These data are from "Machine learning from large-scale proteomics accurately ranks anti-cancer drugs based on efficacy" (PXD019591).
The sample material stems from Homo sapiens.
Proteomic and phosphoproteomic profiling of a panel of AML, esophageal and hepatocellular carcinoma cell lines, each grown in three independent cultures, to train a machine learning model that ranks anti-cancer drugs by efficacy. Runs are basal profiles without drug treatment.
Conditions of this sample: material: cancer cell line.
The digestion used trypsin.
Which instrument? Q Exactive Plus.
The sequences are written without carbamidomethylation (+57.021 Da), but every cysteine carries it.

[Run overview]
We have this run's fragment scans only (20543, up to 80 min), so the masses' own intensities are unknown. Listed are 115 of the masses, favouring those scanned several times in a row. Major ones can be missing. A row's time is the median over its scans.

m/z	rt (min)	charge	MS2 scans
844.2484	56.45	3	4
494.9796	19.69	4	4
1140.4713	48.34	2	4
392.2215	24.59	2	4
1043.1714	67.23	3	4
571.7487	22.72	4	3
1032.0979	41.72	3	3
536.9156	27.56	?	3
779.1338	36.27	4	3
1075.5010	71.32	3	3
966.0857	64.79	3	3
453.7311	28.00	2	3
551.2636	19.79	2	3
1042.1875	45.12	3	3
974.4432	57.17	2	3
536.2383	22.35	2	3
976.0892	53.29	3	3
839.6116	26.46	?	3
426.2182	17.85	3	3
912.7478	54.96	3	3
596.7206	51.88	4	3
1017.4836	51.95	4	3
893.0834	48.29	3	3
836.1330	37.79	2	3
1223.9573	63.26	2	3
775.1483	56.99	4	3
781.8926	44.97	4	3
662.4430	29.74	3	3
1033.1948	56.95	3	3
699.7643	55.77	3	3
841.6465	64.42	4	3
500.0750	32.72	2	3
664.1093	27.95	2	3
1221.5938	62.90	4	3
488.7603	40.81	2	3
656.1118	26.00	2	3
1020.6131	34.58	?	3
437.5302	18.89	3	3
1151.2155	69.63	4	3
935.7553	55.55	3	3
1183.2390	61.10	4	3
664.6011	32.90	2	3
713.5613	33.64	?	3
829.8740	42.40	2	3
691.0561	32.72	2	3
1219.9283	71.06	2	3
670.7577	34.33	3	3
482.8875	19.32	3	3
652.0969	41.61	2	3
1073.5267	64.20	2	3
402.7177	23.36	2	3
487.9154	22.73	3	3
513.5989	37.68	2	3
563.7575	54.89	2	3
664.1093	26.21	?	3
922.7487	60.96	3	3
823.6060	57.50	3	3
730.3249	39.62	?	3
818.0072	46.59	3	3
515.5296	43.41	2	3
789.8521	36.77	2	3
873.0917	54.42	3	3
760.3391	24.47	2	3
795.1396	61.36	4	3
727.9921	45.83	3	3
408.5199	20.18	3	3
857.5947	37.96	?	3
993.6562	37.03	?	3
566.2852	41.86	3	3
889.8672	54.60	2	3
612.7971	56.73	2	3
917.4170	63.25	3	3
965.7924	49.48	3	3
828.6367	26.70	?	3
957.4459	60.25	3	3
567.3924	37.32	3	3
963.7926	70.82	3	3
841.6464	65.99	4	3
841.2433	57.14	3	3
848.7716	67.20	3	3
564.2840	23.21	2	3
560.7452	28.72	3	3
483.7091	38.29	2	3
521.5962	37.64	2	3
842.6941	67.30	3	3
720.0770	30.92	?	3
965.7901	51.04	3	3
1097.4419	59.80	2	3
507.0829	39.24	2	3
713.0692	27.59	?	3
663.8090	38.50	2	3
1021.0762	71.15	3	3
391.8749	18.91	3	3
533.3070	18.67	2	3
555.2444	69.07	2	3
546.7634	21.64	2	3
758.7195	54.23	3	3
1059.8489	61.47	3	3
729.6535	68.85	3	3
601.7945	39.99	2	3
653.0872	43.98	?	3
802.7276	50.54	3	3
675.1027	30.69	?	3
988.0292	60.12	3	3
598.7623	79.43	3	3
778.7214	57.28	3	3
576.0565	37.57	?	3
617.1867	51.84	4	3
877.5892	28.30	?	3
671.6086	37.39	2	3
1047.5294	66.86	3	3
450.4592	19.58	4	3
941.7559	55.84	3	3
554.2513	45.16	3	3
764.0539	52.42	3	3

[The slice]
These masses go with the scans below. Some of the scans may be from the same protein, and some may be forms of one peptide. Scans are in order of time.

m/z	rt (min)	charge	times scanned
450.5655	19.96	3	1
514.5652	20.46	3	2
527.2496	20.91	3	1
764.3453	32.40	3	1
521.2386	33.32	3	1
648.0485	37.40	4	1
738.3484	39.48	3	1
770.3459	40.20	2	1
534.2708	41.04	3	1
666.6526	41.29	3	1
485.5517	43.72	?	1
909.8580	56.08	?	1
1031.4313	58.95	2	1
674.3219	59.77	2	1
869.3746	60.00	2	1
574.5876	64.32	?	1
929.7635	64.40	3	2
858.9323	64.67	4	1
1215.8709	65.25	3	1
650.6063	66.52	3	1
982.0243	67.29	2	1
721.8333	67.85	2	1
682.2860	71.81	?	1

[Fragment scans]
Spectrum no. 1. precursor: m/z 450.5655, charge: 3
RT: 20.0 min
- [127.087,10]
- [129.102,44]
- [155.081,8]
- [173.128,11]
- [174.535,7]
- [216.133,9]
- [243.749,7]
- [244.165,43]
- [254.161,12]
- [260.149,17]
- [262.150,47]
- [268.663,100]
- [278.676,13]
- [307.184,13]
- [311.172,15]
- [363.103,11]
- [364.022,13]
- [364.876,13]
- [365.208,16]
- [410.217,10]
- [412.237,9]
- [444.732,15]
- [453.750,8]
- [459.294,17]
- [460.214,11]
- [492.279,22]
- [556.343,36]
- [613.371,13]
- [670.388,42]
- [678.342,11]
Match: KSLSS(ph)PGGPSKPK
Match probability: 65%
Close rivals: KSLS(ph)SPGGPSKPK - 30%
Labelled peaks (top candidate):
129.102: y1-H2O
216.133: b2
244.165: y2
278.676: y5++
307.184: y6++
459.294: y4
556.343: y5
613.371: y6
670.388: y7

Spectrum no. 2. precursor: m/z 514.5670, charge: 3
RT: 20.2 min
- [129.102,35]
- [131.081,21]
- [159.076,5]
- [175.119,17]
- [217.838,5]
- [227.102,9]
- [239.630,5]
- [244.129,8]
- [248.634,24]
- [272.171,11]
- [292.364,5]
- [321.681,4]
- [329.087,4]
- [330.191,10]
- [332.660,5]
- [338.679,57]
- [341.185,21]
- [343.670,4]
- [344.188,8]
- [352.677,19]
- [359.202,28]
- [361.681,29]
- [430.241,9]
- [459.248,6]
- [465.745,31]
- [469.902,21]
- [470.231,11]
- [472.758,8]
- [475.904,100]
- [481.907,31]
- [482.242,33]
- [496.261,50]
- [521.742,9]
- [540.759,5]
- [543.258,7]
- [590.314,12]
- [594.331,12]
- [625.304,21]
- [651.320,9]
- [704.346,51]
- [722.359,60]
Match: SPRPGS(ph)SAPEHSPR
Match probability: 35%
Close rivals: SPRPGSS(ph)APEHSPR - 35%; S(ph)PRPGSSAPEHSPR - 25%
Labelled peaks (top candidate):
131.081: internal-SA-CO
159.076: internal-SA
175.119: y1
227.102: internal-PE
239.630: y4-H2O++
248.634: y4++
272.171: y2
352.677: y6-H2O++
359.202: y3
361.681: y6++
481.907: precursor-H3PO4+++
482.242: precursor-H3PO4+++ 13C
496.261: y4
543.258: b11-H3PO4++
625.304: y5
651.320: b7-H3PO4
704.346: y6-H2O
722.359: y6

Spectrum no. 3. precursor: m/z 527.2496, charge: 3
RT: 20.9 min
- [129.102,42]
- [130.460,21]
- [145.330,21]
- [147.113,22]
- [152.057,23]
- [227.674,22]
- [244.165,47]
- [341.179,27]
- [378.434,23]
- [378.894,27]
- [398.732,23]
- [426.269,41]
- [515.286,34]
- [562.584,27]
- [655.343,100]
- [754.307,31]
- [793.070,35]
Match: KKEEPSQNDIS(ph)PK
Match probability: 98%
Labelled peaks:
129.102: b2++
147.113: y1
244.165: y2
341.179: b6-H2O++
426.269: y4-H3PO4
515.286: b4
655.343: y6-H3PO4

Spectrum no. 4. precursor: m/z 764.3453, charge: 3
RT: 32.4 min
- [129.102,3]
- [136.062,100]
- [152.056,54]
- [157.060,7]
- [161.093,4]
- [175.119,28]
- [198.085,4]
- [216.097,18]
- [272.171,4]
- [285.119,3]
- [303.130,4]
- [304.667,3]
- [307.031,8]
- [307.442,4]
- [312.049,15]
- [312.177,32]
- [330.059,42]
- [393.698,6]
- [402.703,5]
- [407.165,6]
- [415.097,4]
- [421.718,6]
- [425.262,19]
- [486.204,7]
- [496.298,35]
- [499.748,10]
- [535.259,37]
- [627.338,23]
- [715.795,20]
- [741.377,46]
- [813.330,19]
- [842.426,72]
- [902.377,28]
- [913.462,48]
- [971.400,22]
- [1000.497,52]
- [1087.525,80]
Match: LGTHGS(ph)PTASSQSSATNMAIHR
Match probability: 85%
Close rivals: LGT(ph)HGSPTASSQSSATNMAIHR - 10%
Labelled peaks (top candidate):
175.119: y1
198.085: internal-SQ-H2O
216.097: internal-SQ
285.119: internal-SSQ-H2O
303.130: internal-SSQ
312.177: y2
402.703: b9-H3PO4++
407.165: b8-H2O++
421.718: y7++
425.262: y3
486.204: b10-H2O++
496.298: y4
535.259: b6-H3PO4
627.338: y5
741.377: y6
813.330: b8-H2O
842.426: y7
902.377: b9
913.462: y8
971.400: b10-H2O
1000.497: y9
1087.525: y10

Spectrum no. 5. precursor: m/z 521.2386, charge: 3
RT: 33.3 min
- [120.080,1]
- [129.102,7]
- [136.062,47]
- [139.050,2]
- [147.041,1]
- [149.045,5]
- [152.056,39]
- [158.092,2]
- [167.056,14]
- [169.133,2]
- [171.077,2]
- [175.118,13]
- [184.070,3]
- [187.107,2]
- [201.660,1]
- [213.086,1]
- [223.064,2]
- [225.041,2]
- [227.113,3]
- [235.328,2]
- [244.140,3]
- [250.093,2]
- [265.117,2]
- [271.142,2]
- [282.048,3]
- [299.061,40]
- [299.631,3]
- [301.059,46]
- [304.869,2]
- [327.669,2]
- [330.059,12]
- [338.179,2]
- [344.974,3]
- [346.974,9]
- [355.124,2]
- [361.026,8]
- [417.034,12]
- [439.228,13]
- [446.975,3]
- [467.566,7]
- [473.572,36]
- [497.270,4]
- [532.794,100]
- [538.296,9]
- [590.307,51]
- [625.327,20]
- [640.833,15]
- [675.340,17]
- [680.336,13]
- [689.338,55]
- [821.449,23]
Match: NS(ph)TDSRPVSVTYR
Match probability: 99%
Labelled peaks:
158.092: y1-NH3
175.118: y1
184.070: b2-H3PO4
187.107: internal-VS
244.140: internal-SR
265.117: internal-TY
282.048: b2
338.179: y2
439.228: y3
532.794: y9++
538.296: y4
590.307: y10++
625.327: y5
640.833: y11++
675.340: y12-H3PO4++
821.449: y7

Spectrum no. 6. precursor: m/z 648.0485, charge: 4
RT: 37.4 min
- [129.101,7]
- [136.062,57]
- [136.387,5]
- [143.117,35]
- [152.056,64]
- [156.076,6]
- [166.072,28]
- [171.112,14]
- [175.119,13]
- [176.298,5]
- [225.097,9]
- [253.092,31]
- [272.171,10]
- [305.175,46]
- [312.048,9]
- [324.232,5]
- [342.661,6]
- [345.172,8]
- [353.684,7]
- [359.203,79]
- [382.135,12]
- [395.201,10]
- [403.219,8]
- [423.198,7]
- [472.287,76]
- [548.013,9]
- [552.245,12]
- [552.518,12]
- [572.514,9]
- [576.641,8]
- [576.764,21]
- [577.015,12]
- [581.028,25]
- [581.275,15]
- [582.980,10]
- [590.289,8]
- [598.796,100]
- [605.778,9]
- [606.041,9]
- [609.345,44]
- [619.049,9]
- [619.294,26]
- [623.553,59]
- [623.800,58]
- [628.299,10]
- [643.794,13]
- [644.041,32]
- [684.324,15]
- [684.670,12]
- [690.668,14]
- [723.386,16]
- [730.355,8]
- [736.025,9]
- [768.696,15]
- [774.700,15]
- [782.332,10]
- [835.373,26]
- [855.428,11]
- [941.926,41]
Match: AVDHEETPVRYS(ph)SSEVNHLSPR
Match probability: 30%
Close rivals: AVDHEETPVRYSS(ph)SEVNHLSPR - 30%; AVDHEETPVRYSSS(ph)EVNHLSPR - 30%; AVDHEET(ph)PVRYSSSEVNHLSPR - 10%
Labelled peaks (top candidate):
143.117: a2
171.112: b2
175.119: y1
225.097: internal-DH-CO
253.092: internal-DH
272.171: y2
305.175: y5++
353.684: y6-NH3++
359.203: y3
382.135: internal-DHE
395.201: a4
403.219: y7-NH3++
423.198: b4
472.287: y4
552.245: b5
576.764: y19++++
577.015: y19++++ 13C
609.345: y5
623.553: precursor-H3PO4++++
623.800: precursor-H3PO4++++ 13C
643.794: precursor-NH3++++
644.041: precursor-NH3++++ 13C
723.386: y6
782.332: b7
835.373: b15-H3PO4++
941.926: b17-H3PO4++

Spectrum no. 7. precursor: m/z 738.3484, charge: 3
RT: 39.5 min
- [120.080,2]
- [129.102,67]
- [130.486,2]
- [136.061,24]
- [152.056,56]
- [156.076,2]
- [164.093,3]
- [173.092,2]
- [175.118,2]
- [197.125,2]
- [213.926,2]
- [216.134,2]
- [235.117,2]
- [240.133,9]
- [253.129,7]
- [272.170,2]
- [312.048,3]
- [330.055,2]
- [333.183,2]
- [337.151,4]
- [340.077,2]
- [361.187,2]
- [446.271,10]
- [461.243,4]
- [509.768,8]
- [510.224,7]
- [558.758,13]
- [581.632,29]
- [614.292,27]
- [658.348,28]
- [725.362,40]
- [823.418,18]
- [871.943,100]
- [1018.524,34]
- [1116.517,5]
Match: DEKPPLCEKPPPS(ph)PDITGR
Match probability: 90%
Labelled peaks:
175.118: y1
333.183: y3
446.271: y4
461.243: y9-H3PO4++
509.768: y10-H3PO4++
510.224: y9++
558.758: y10++
614.292: y11-NH3++
658.348: y6
725.362: internal-PPLCEK
823.418: y15-H3PO4++
871.943: y16-H3PO4++
1018.524: y10-H3PO4
1116.517: y10

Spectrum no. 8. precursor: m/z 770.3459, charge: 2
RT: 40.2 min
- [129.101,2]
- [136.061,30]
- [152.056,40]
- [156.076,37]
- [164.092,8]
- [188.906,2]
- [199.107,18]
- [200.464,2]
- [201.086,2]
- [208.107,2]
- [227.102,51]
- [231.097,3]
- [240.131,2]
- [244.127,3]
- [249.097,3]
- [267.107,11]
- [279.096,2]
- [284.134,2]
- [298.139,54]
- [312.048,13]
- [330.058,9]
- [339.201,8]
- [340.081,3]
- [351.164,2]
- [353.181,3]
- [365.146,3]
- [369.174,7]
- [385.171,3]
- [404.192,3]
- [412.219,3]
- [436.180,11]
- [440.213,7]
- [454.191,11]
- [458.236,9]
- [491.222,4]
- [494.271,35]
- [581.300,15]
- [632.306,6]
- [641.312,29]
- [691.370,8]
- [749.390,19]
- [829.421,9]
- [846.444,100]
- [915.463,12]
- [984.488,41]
Match: AAPEASS(ph)PPASPLQH
Match probability: 95%
Labelled peaks:
156.076: y1
199.107: internal-PE-CO
201.086: internal-EA
227.102: internal-PE
240.131: b3
267.107: y2-NH3
284.134: y2
298.139: internal-APE
339.201: internal-PLQ
351.164: b4-H2O
353.181: internal-PPAS
369.174: b4
385.171: internal-PEAS
412.219: a5
440.213: b5
458.236: y9-H3PO4++
494.271: y4
581.300: y5
749.390: y7
829.421: y8-NH3
846.444: y8
915.463: y9-H3PO4

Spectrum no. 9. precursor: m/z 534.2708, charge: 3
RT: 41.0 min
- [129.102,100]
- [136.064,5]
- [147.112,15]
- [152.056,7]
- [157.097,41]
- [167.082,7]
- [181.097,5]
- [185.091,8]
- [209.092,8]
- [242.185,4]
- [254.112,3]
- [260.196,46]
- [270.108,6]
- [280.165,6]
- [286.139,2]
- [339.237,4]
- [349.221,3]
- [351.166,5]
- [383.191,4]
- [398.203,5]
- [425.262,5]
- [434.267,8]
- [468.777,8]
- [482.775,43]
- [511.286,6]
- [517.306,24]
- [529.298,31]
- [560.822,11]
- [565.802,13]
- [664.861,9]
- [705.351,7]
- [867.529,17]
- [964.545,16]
Match: GVEPSPS(ph)PIKPGDIK
Match probability: 98%
Labelled peaks:
129.102: a2
147.112: y1
157.097: b2
167.082: internal-PS-H2O
185.091: internal-PS
242.185: y2-H2O
260.196: y2
270.108: internal-PGD
286.139: b3
339.237: internal-PIK
383.191: b4
398.203: internal-KPGD
425.262: y8-H2O++
434.267: y8++
468.777: y9-H3PO4++
511.286: y5-H2O
517.306: y10-H3PO4++
529.298: y5
560.822: y11-H3PO4++
867.529: y8

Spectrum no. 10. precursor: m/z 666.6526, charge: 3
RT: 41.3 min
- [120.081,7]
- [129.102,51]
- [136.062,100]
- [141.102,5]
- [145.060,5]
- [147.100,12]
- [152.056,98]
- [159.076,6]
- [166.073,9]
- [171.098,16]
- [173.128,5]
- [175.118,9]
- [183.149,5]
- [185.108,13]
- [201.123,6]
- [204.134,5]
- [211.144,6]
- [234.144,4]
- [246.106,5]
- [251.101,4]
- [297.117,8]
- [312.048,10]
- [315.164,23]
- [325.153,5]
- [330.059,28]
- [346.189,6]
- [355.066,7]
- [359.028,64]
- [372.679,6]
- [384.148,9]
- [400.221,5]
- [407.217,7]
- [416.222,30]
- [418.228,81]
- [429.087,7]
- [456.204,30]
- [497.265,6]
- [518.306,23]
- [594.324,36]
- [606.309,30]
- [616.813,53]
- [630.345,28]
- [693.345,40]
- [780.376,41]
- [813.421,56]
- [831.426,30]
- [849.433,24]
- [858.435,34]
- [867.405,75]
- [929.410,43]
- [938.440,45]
Match: KDAPIS(ph)PASIASSSSTPSSK
Match probability: 98%
Labelled peaks:
129.102: y1-H2O
234.144: y2
246.106: internal-ASS
315.164: b3
346.189: b7-H3PO4++
400.221: y4-H2O
418.228: y4
594.324: b6-H3PO4
606.309: y6
693.345: y7
780.376: y8
849.433: b9-H3PO4
867.405: y9
929.410: b9-H2O
938.440: y10

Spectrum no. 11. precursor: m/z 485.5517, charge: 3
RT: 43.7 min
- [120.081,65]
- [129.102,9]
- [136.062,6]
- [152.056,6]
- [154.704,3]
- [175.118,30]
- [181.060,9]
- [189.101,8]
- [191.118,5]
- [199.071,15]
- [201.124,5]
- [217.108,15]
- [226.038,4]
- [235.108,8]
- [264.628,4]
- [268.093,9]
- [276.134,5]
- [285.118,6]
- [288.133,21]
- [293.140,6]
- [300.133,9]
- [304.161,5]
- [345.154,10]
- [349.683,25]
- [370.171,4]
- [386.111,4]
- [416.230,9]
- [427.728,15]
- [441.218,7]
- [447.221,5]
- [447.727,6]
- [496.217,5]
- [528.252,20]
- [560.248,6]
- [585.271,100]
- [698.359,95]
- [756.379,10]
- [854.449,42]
Match: SQS(ph)FAGVLGSHER
Match probability: 90%
Close rivals: S(ph)QSFAGVLGSHER - 10%
Labelled peaks (top candidate):
120.081: Imm-F
175.118: y1
199.071: b2-NH3
264.628: y4++
276.134: internal-FAG
285.118: b3-H3PO4
293.140: y5++
304.161: y2
349.683: y6++
386.111: internal-S(ph)FA
427.728: y8++
441.218: y3
528.252: y4
560.248: b6-H3PO4
585.271: y5
698.359: y6
854.449: y8

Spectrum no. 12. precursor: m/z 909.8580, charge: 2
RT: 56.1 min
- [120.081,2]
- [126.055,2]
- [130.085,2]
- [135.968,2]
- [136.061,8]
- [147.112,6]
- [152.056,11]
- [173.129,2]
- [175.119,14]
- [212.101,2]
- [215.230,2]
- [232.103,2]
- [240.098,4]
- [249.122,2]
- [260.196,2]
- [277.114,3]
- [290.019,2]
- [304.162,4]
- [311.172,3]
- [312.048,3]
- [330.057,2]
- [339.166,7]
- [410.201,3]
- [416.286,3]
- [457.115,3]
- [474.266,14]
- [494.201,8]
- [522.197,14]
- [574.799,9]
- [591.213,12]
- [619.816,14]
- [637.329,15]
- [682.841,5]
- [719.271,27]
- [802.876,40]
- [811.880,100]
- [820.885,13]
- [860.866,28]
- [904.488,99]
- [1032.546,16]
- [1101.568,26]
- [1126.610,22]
Match: (ac)-S(ph)ESGHS(ph)QPGLYGIER
Match probability: 75%
Close rivals: (ac)-SES(ph)GHS(ph)QPGLYGIER - 20%
Labelled peaks (top candidate):
175.119: y1
304.162: y2
474.266: y4
522.197: b5-H3PO4
619.816: y11-H3PO4++
637.329: y5
860.866: precursor-H3PO4++
904.488: y8
1032.546: y9
1101.568: y10-H3PO4

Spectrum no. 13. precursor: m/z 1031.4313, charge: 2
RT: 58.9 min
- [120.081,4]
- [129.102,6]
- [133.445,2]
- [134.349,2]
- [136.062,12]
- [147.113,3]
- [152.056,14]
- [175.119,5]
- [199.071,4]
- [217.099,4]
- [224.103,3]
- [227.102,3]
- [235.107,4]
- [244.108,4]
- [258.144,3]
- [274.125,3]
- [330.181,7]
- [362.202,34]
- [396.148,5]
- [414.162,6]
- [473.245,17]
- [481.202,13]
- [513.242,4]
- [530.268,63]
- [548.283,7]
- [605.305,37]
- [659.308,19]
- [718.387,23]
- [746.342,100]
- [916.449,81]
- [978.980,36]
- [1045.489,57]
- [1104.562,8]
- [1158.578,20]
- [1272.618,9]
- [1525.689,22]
Match: FSLCS(ph)DNLEGISEGPSNR
Match probability: 95%
Labelled peaks:
120.081: Imm-F
175.119: y1
217.099: b2-H2O
235.107: b2
258.144: internal-GIS
330.181: b3-H2O
473.245: y4
513.242: y5-NH3
530.268: y5
659.308: y6
746.342: y7
916.449: y9
1045.489: y10
1158.578: y11
1272.618: y12

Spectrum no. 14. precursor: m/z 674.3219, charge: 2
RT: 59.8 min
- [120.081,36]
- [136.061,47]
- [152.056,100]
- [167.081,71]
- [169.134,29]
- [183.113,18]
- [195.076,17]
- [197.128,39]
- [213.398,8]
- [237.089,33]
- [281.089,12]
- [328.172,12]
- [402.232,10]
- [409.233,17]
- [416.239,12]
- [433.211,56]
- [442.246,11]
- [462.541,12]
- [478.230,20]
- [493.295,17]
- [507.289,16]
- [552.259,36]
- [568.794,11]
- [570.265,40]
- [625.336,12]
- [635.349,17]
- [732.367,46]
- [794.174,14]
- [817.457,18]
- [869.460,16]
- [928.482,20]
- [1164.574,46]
Match: LS(ph)PTSLVHPVMS
Match probability: 99%
Labelled peaks:
183.113: b2-H3PO4
237.089: y2
281.089: b2
409.233: b8-H3PO4++
433.211: y4
507.289: b10-H3PO4++
552.259: y5-H2O
568.794: y11-H3PO4++
570.265: y5
625.336: precursor-H3PO4++
635.349: internal-PTSLVH
817.457: b8-H3PO4
869.460: y8

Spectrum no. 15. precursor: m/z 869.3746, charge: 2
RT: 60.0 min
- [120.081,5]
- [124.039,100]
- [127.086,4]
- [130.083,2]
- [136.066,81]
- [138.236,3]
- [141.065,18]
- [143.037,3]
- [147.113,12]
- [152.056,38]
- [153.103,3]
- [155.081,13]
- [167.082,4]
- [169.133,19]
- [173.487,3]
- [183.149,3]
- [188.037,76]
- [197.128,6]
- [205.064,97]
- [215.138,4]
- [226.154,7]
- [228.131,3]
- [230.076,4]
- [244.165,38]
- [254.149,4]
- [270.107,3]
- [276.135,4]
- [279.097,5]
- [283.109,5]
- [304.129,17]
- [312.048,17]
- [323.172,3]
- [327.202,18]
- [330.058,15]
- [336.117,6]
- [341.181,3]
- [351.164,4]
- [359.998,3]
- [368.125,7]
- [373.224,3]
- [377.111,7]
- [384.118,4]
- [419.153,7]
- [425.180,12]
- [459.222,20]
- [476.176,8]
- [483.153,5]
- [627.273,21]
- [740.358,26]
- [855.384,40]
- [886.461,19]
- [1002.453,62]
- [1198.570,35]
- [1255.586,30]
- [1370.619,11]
Match: GM(ox)YDGPVFDLTTT(ph)PK
Match probability: 99%
Labelled peaks:
120.081: Imm-F
127.086: internal-GP-CO
141.065: b2-CH4SO
147.113: y1
155.081: internal-GP
169.133: internal-PV-CO
197.128: internal-PV
205.064: b2
215.138: internal-LT
226.154: y2-H2O
244.165: y2
254.149: internal-GPV
270.107: internal-DGP
279.097: internal-YD
304.129: b3-CH4SO
327.202: y3-H3PO4
336.117: internal-YDG
368.125: b3
384.118: internal-TTT(ph)
419.153: b4-CH4SO
425.180: y3
459.222: internal-PVFD
476.176: b5-CH4SO
483.153: b4
627.273: y5
740.358: y6
855.384: y7
1002.453: y8
1198.570: y10
1255.586: y11
1370.619: y12

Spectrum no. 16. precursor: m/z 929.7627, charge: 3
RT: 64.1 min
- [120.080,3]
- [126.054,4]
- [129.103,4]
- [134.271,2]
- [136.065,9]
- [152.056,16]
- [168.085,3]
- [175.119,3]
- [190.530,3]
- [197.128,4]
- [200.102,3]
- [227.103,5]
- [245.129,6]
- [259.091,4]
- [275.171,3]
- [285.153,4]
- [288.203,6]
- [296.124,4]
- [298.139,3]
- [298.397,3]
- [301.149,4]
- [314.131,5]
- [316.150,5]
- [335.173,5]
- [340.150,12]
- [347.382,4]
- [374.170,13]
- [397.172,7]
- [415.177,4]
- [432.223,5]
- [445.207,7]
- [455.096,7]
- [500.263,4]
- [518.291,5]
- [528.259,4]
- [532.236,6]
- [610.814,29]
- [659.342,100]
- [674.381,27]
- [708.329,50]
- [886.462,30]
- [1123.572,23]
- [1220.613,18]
Match: EEVGLPFEASPESPPPAS(ph)PDGVTEIR
Match probability: 90%
Labelled peaks:
120.080: Imm-F
175.119: y1
227.103: internal-PE
245.129: internal-PF
259.091: b2
288.203: y2
296.124: internal-SPE-H2O
314.131: internal-SPE
340.150: b3-H2O
374.170: internal-PFE
397.172: b4-H2O
415.177: b4
445.207: internal-PFEA
518.291: y4
528.259: b5
532.236: internal-PFEAS
610.814: y12-H3PO4++
659.342: y13-H3PO4++
674.381: y6
708.329: y13++
886.462: y8
1123.572: y11-H3PO4
1220.613: y12-H3PO4

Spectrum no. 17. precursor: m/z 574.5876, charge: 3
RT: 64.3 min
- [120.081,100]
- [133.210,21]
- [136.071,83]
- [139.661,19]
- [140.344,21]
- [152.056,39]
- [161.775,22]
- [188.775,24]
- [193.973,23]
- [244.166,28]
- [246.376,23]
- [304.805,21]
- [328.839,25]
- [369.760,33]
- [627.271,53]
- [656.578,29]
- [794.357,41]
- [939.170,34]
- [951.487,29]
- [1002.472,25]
Match: GMYDGPVFDLTTT(ph)PK
Match probability: 45%
Close rivals: GMYDGPVFDLT(ph)TTPK - 10%; GMYDGPVFDLTT(ph)TPK - 5%
Labelled peaks (top candidate):
120.081: Imm-F
244.166: y2
627.271: y5
1002.472: y8

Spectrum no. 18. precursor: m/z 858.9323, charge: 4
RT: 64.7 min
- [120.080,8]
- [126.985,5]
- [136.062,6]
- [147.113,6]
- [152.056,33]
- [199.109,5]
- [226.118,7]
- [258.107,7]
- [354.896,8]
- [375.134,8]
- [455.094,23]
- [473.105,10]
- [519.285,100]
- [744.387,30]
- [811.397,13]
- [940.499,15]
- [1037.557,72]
Match: S(ph)PQESALLFIPVHSPSTEGPQLPPVPAATQEK
Match probability: 25%
Close rivals: SPQESALLFIPVHS(ph)PSTEGPQLPPVPAATQEK - 20%; SPQES(ph)ALLFIPVHSPSTEGPQLPPVPAATQEK - 5%
Labelled peaks (top candidate):
120.080: Imm-F
147.113: y1
226.118: internal-PQ
258.107: internal-QE
519.285: y10++
744.387: y7
940.499: y9
1037.557: y10

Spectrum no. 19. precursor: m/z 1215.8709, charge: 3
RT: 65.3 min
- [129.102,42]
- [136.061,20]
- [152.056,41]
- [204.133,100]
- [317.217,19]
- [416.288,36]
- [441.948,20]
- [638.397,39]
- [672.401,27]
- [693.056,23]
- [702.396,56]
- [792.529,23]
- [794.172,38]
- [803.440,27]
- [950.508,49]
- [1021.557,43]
Match: VKEEPVDSDEDAQIQEMES(ph)GEQAAFMQQVIGK
Match probability: 35%
Close rivals: VKEEPVDS(ph)DEDAQIQEMESGEQAAFMQQVIGK - 25%
Labelled peaks (top candidate):
129.102: y1-H2O
204.133: y2
317.217: y3
416.288: y4
672.401: y6
803.440: y7
950.508: y8

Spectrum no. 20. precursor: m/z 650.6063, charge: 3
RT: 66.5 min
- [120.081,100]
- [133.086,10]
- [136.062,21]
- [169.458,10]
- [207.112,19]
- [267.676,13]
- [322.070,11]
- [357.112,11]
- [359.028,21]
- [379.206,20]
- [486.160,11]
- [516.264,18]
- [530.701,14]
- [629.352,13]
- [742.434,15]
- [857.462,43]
Match: FS(ph)GSDEDFQDLLHFGR
Match probability: 45%
Close rivals: FSGS(ph)DEDFQDLLHFGR - 40%
Labelled peaks (top candidate):
120.081: Imm-F
379.206: y3
516.264: y4
629.352: y5
742.434: y6
857.462: y7

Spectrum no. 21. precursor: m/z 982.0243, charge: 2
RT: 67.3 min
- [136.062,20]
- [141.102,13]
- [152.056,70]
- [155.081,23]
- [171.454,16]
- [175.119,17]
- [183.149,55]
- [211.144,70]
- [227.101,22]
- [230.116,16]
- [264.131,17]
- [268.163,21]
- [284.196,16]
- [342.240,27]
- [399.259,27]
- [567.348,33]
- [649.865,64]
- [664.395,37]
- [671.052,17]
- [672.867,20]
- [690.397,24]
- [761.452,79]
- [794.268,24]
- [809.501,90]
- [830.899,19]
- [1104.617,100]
Match: GLLAQGLRPES(ph)PPPAGPLL
Match probability: 90%
Labelled peaks:
155.081: internal-GP
183.149: internal-PL-CO
211.144: internal-PL
227.101: internal-PE
268.163: internal-GPL
284.196: b3
342.240: y3
399.259: y4
567.348: y6
649.865: b13-H3PO4++
664.395: y7
761.452: y8
809.501: b8
1104.617: b11-H3PO4

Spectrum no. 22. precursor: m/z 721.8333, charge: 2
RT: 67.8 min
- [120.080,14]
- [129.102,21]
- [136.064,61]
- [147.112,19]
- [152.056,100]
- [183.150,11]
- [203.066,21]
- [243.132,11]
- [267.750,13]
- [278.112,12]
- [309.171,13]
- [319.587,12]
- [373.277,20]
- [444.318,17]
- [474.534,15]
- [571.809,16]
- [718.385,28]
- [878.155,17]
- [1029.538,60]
Match: SDLES(ph)LCNALLK
Match probability: 99%
Labelled peaks:
129.102: y1-H2O
147.112: y1
203.066: b2
373.277: y3
444.318: y4
571.809: y10-H3PO4++
718.385: y6
1029.538: y9-H3PO4

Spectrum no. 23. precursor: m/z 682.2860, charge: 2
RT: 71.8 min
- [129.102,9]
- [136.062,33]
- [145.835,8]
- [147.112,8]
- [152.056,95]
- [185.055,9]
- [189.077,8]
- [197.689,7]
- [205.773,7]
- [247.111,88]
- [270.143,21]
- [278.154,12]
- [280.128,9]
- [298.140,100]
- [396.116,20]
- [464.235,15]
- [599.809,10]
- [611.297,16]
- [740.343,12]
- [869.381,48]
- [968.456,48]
Match: S(ph)DLVEEFWMK
Match probability: 99%
Labelled peaks:
129.102: y1-H2O
147.112: y1
185.055: b2-H3PO4
278.154: y2
298.140: b3-H3PO4
396.116: b3
464.235: y3
611.297: y4
740.343: y5
869.381: y6
968.456: y7

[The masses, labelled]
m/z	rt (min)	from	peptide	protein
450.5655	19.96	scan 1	KSLSS(ph)PGGPSKPK (site uncertain)	ASPSCR1
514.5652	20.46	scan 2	SPRPGS(ph)SAPEHSPR (site uncertain)	ULK1
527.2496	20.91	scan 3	KKEEPSQNDIS(ph)PK	DDX21
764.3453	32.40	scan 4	LGTHGS(ph)PTASSQSSATNMAIHR (site uncertain)	GRB14 (or a close relative)
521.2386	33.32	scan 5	NS(ph)TDSRPVSVTYR	WDR20
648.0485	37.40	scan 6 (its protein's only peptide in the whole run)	AVDHEETPVRYS(ph)SSEVNHLSPR (site uncertain)	DCBLD2 (rests on one peptide)
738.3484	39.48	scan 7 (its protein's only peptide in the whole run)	DEKPPLCEKPPPS(ph)PDITGR	CEP89 (rests on one peptide)
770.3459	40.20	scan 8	AAPEASS(ph)PPASPLQH	NIBAN2
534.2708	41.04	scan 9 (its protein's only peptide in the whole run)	GVEPSPS(ph)PIKPGDIK	UFD1 (rests on one peptide)
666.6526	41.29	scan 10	KDAPIS(ph)PASIASSSSTPSSK	TLE4
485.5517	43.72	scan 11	SQS(ph)FAGVLGSHER (site uncertain)	RIPOR1 (or a close relative)
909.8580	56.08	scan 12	(ac)-S(ph)ESGHS(ph)QPGLYGIER (site uncertain)	SMG9
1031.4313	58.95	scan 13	FSLCS(ph)DNLEGISEGPSNR	GAPVD1
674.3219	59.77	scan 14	LS(ph)PTSLVHPVMS	LIMD1
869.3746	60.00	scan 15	GM(ox)YDGPVFDLTTT(ph)PK	DPYSL3 (or a close relative)
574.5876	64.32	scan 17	GMYDGPVFDLTTT(ph)PK (only a guess)	DPYSL3 (or a close relative), if the peptide is right
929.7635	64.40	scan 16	EEVGLPFEASPESPPPAS(ph)PDGVTEIR	NIBAN2
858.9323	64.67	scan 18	S(ph)PQESALLFIPVHSPSTEGPQLPPVPAATQEK (only a guess)	MICAL3, if the peptide is right
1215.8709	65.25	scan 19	VKEEPVDSDEDAQIQEMES(ph)GEQAAFMQQVIGK (only a guess)	HDAC9 (or a close relative), if the peptide is right
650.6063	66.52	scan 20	FS(ph)GSDEDFQDLLHFGR (site uncertain)	WDR20
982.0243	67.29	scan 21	GLLAQGLRPES(ph)PPPAGPLL	NIBAN2
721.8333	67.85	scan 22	SDLES(ph)LCNALLK	NUP214
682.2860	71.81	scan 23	S(ph)DLVEEFWMK	MICAL3

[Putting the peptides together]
- Scans 5 and 20: 2 peptides of WD repeat-containing protein 20 (WDR20, Q8TBZ3). These scans cover residues 327-342 and 356-368 of its 569 residues.
- Scans 8, 16 and 21: 3 peptides of Protein Niban 2 (NIBAN2, Q96TA1). These scans cover residues 629-673 and 686-700 of its 746 residues.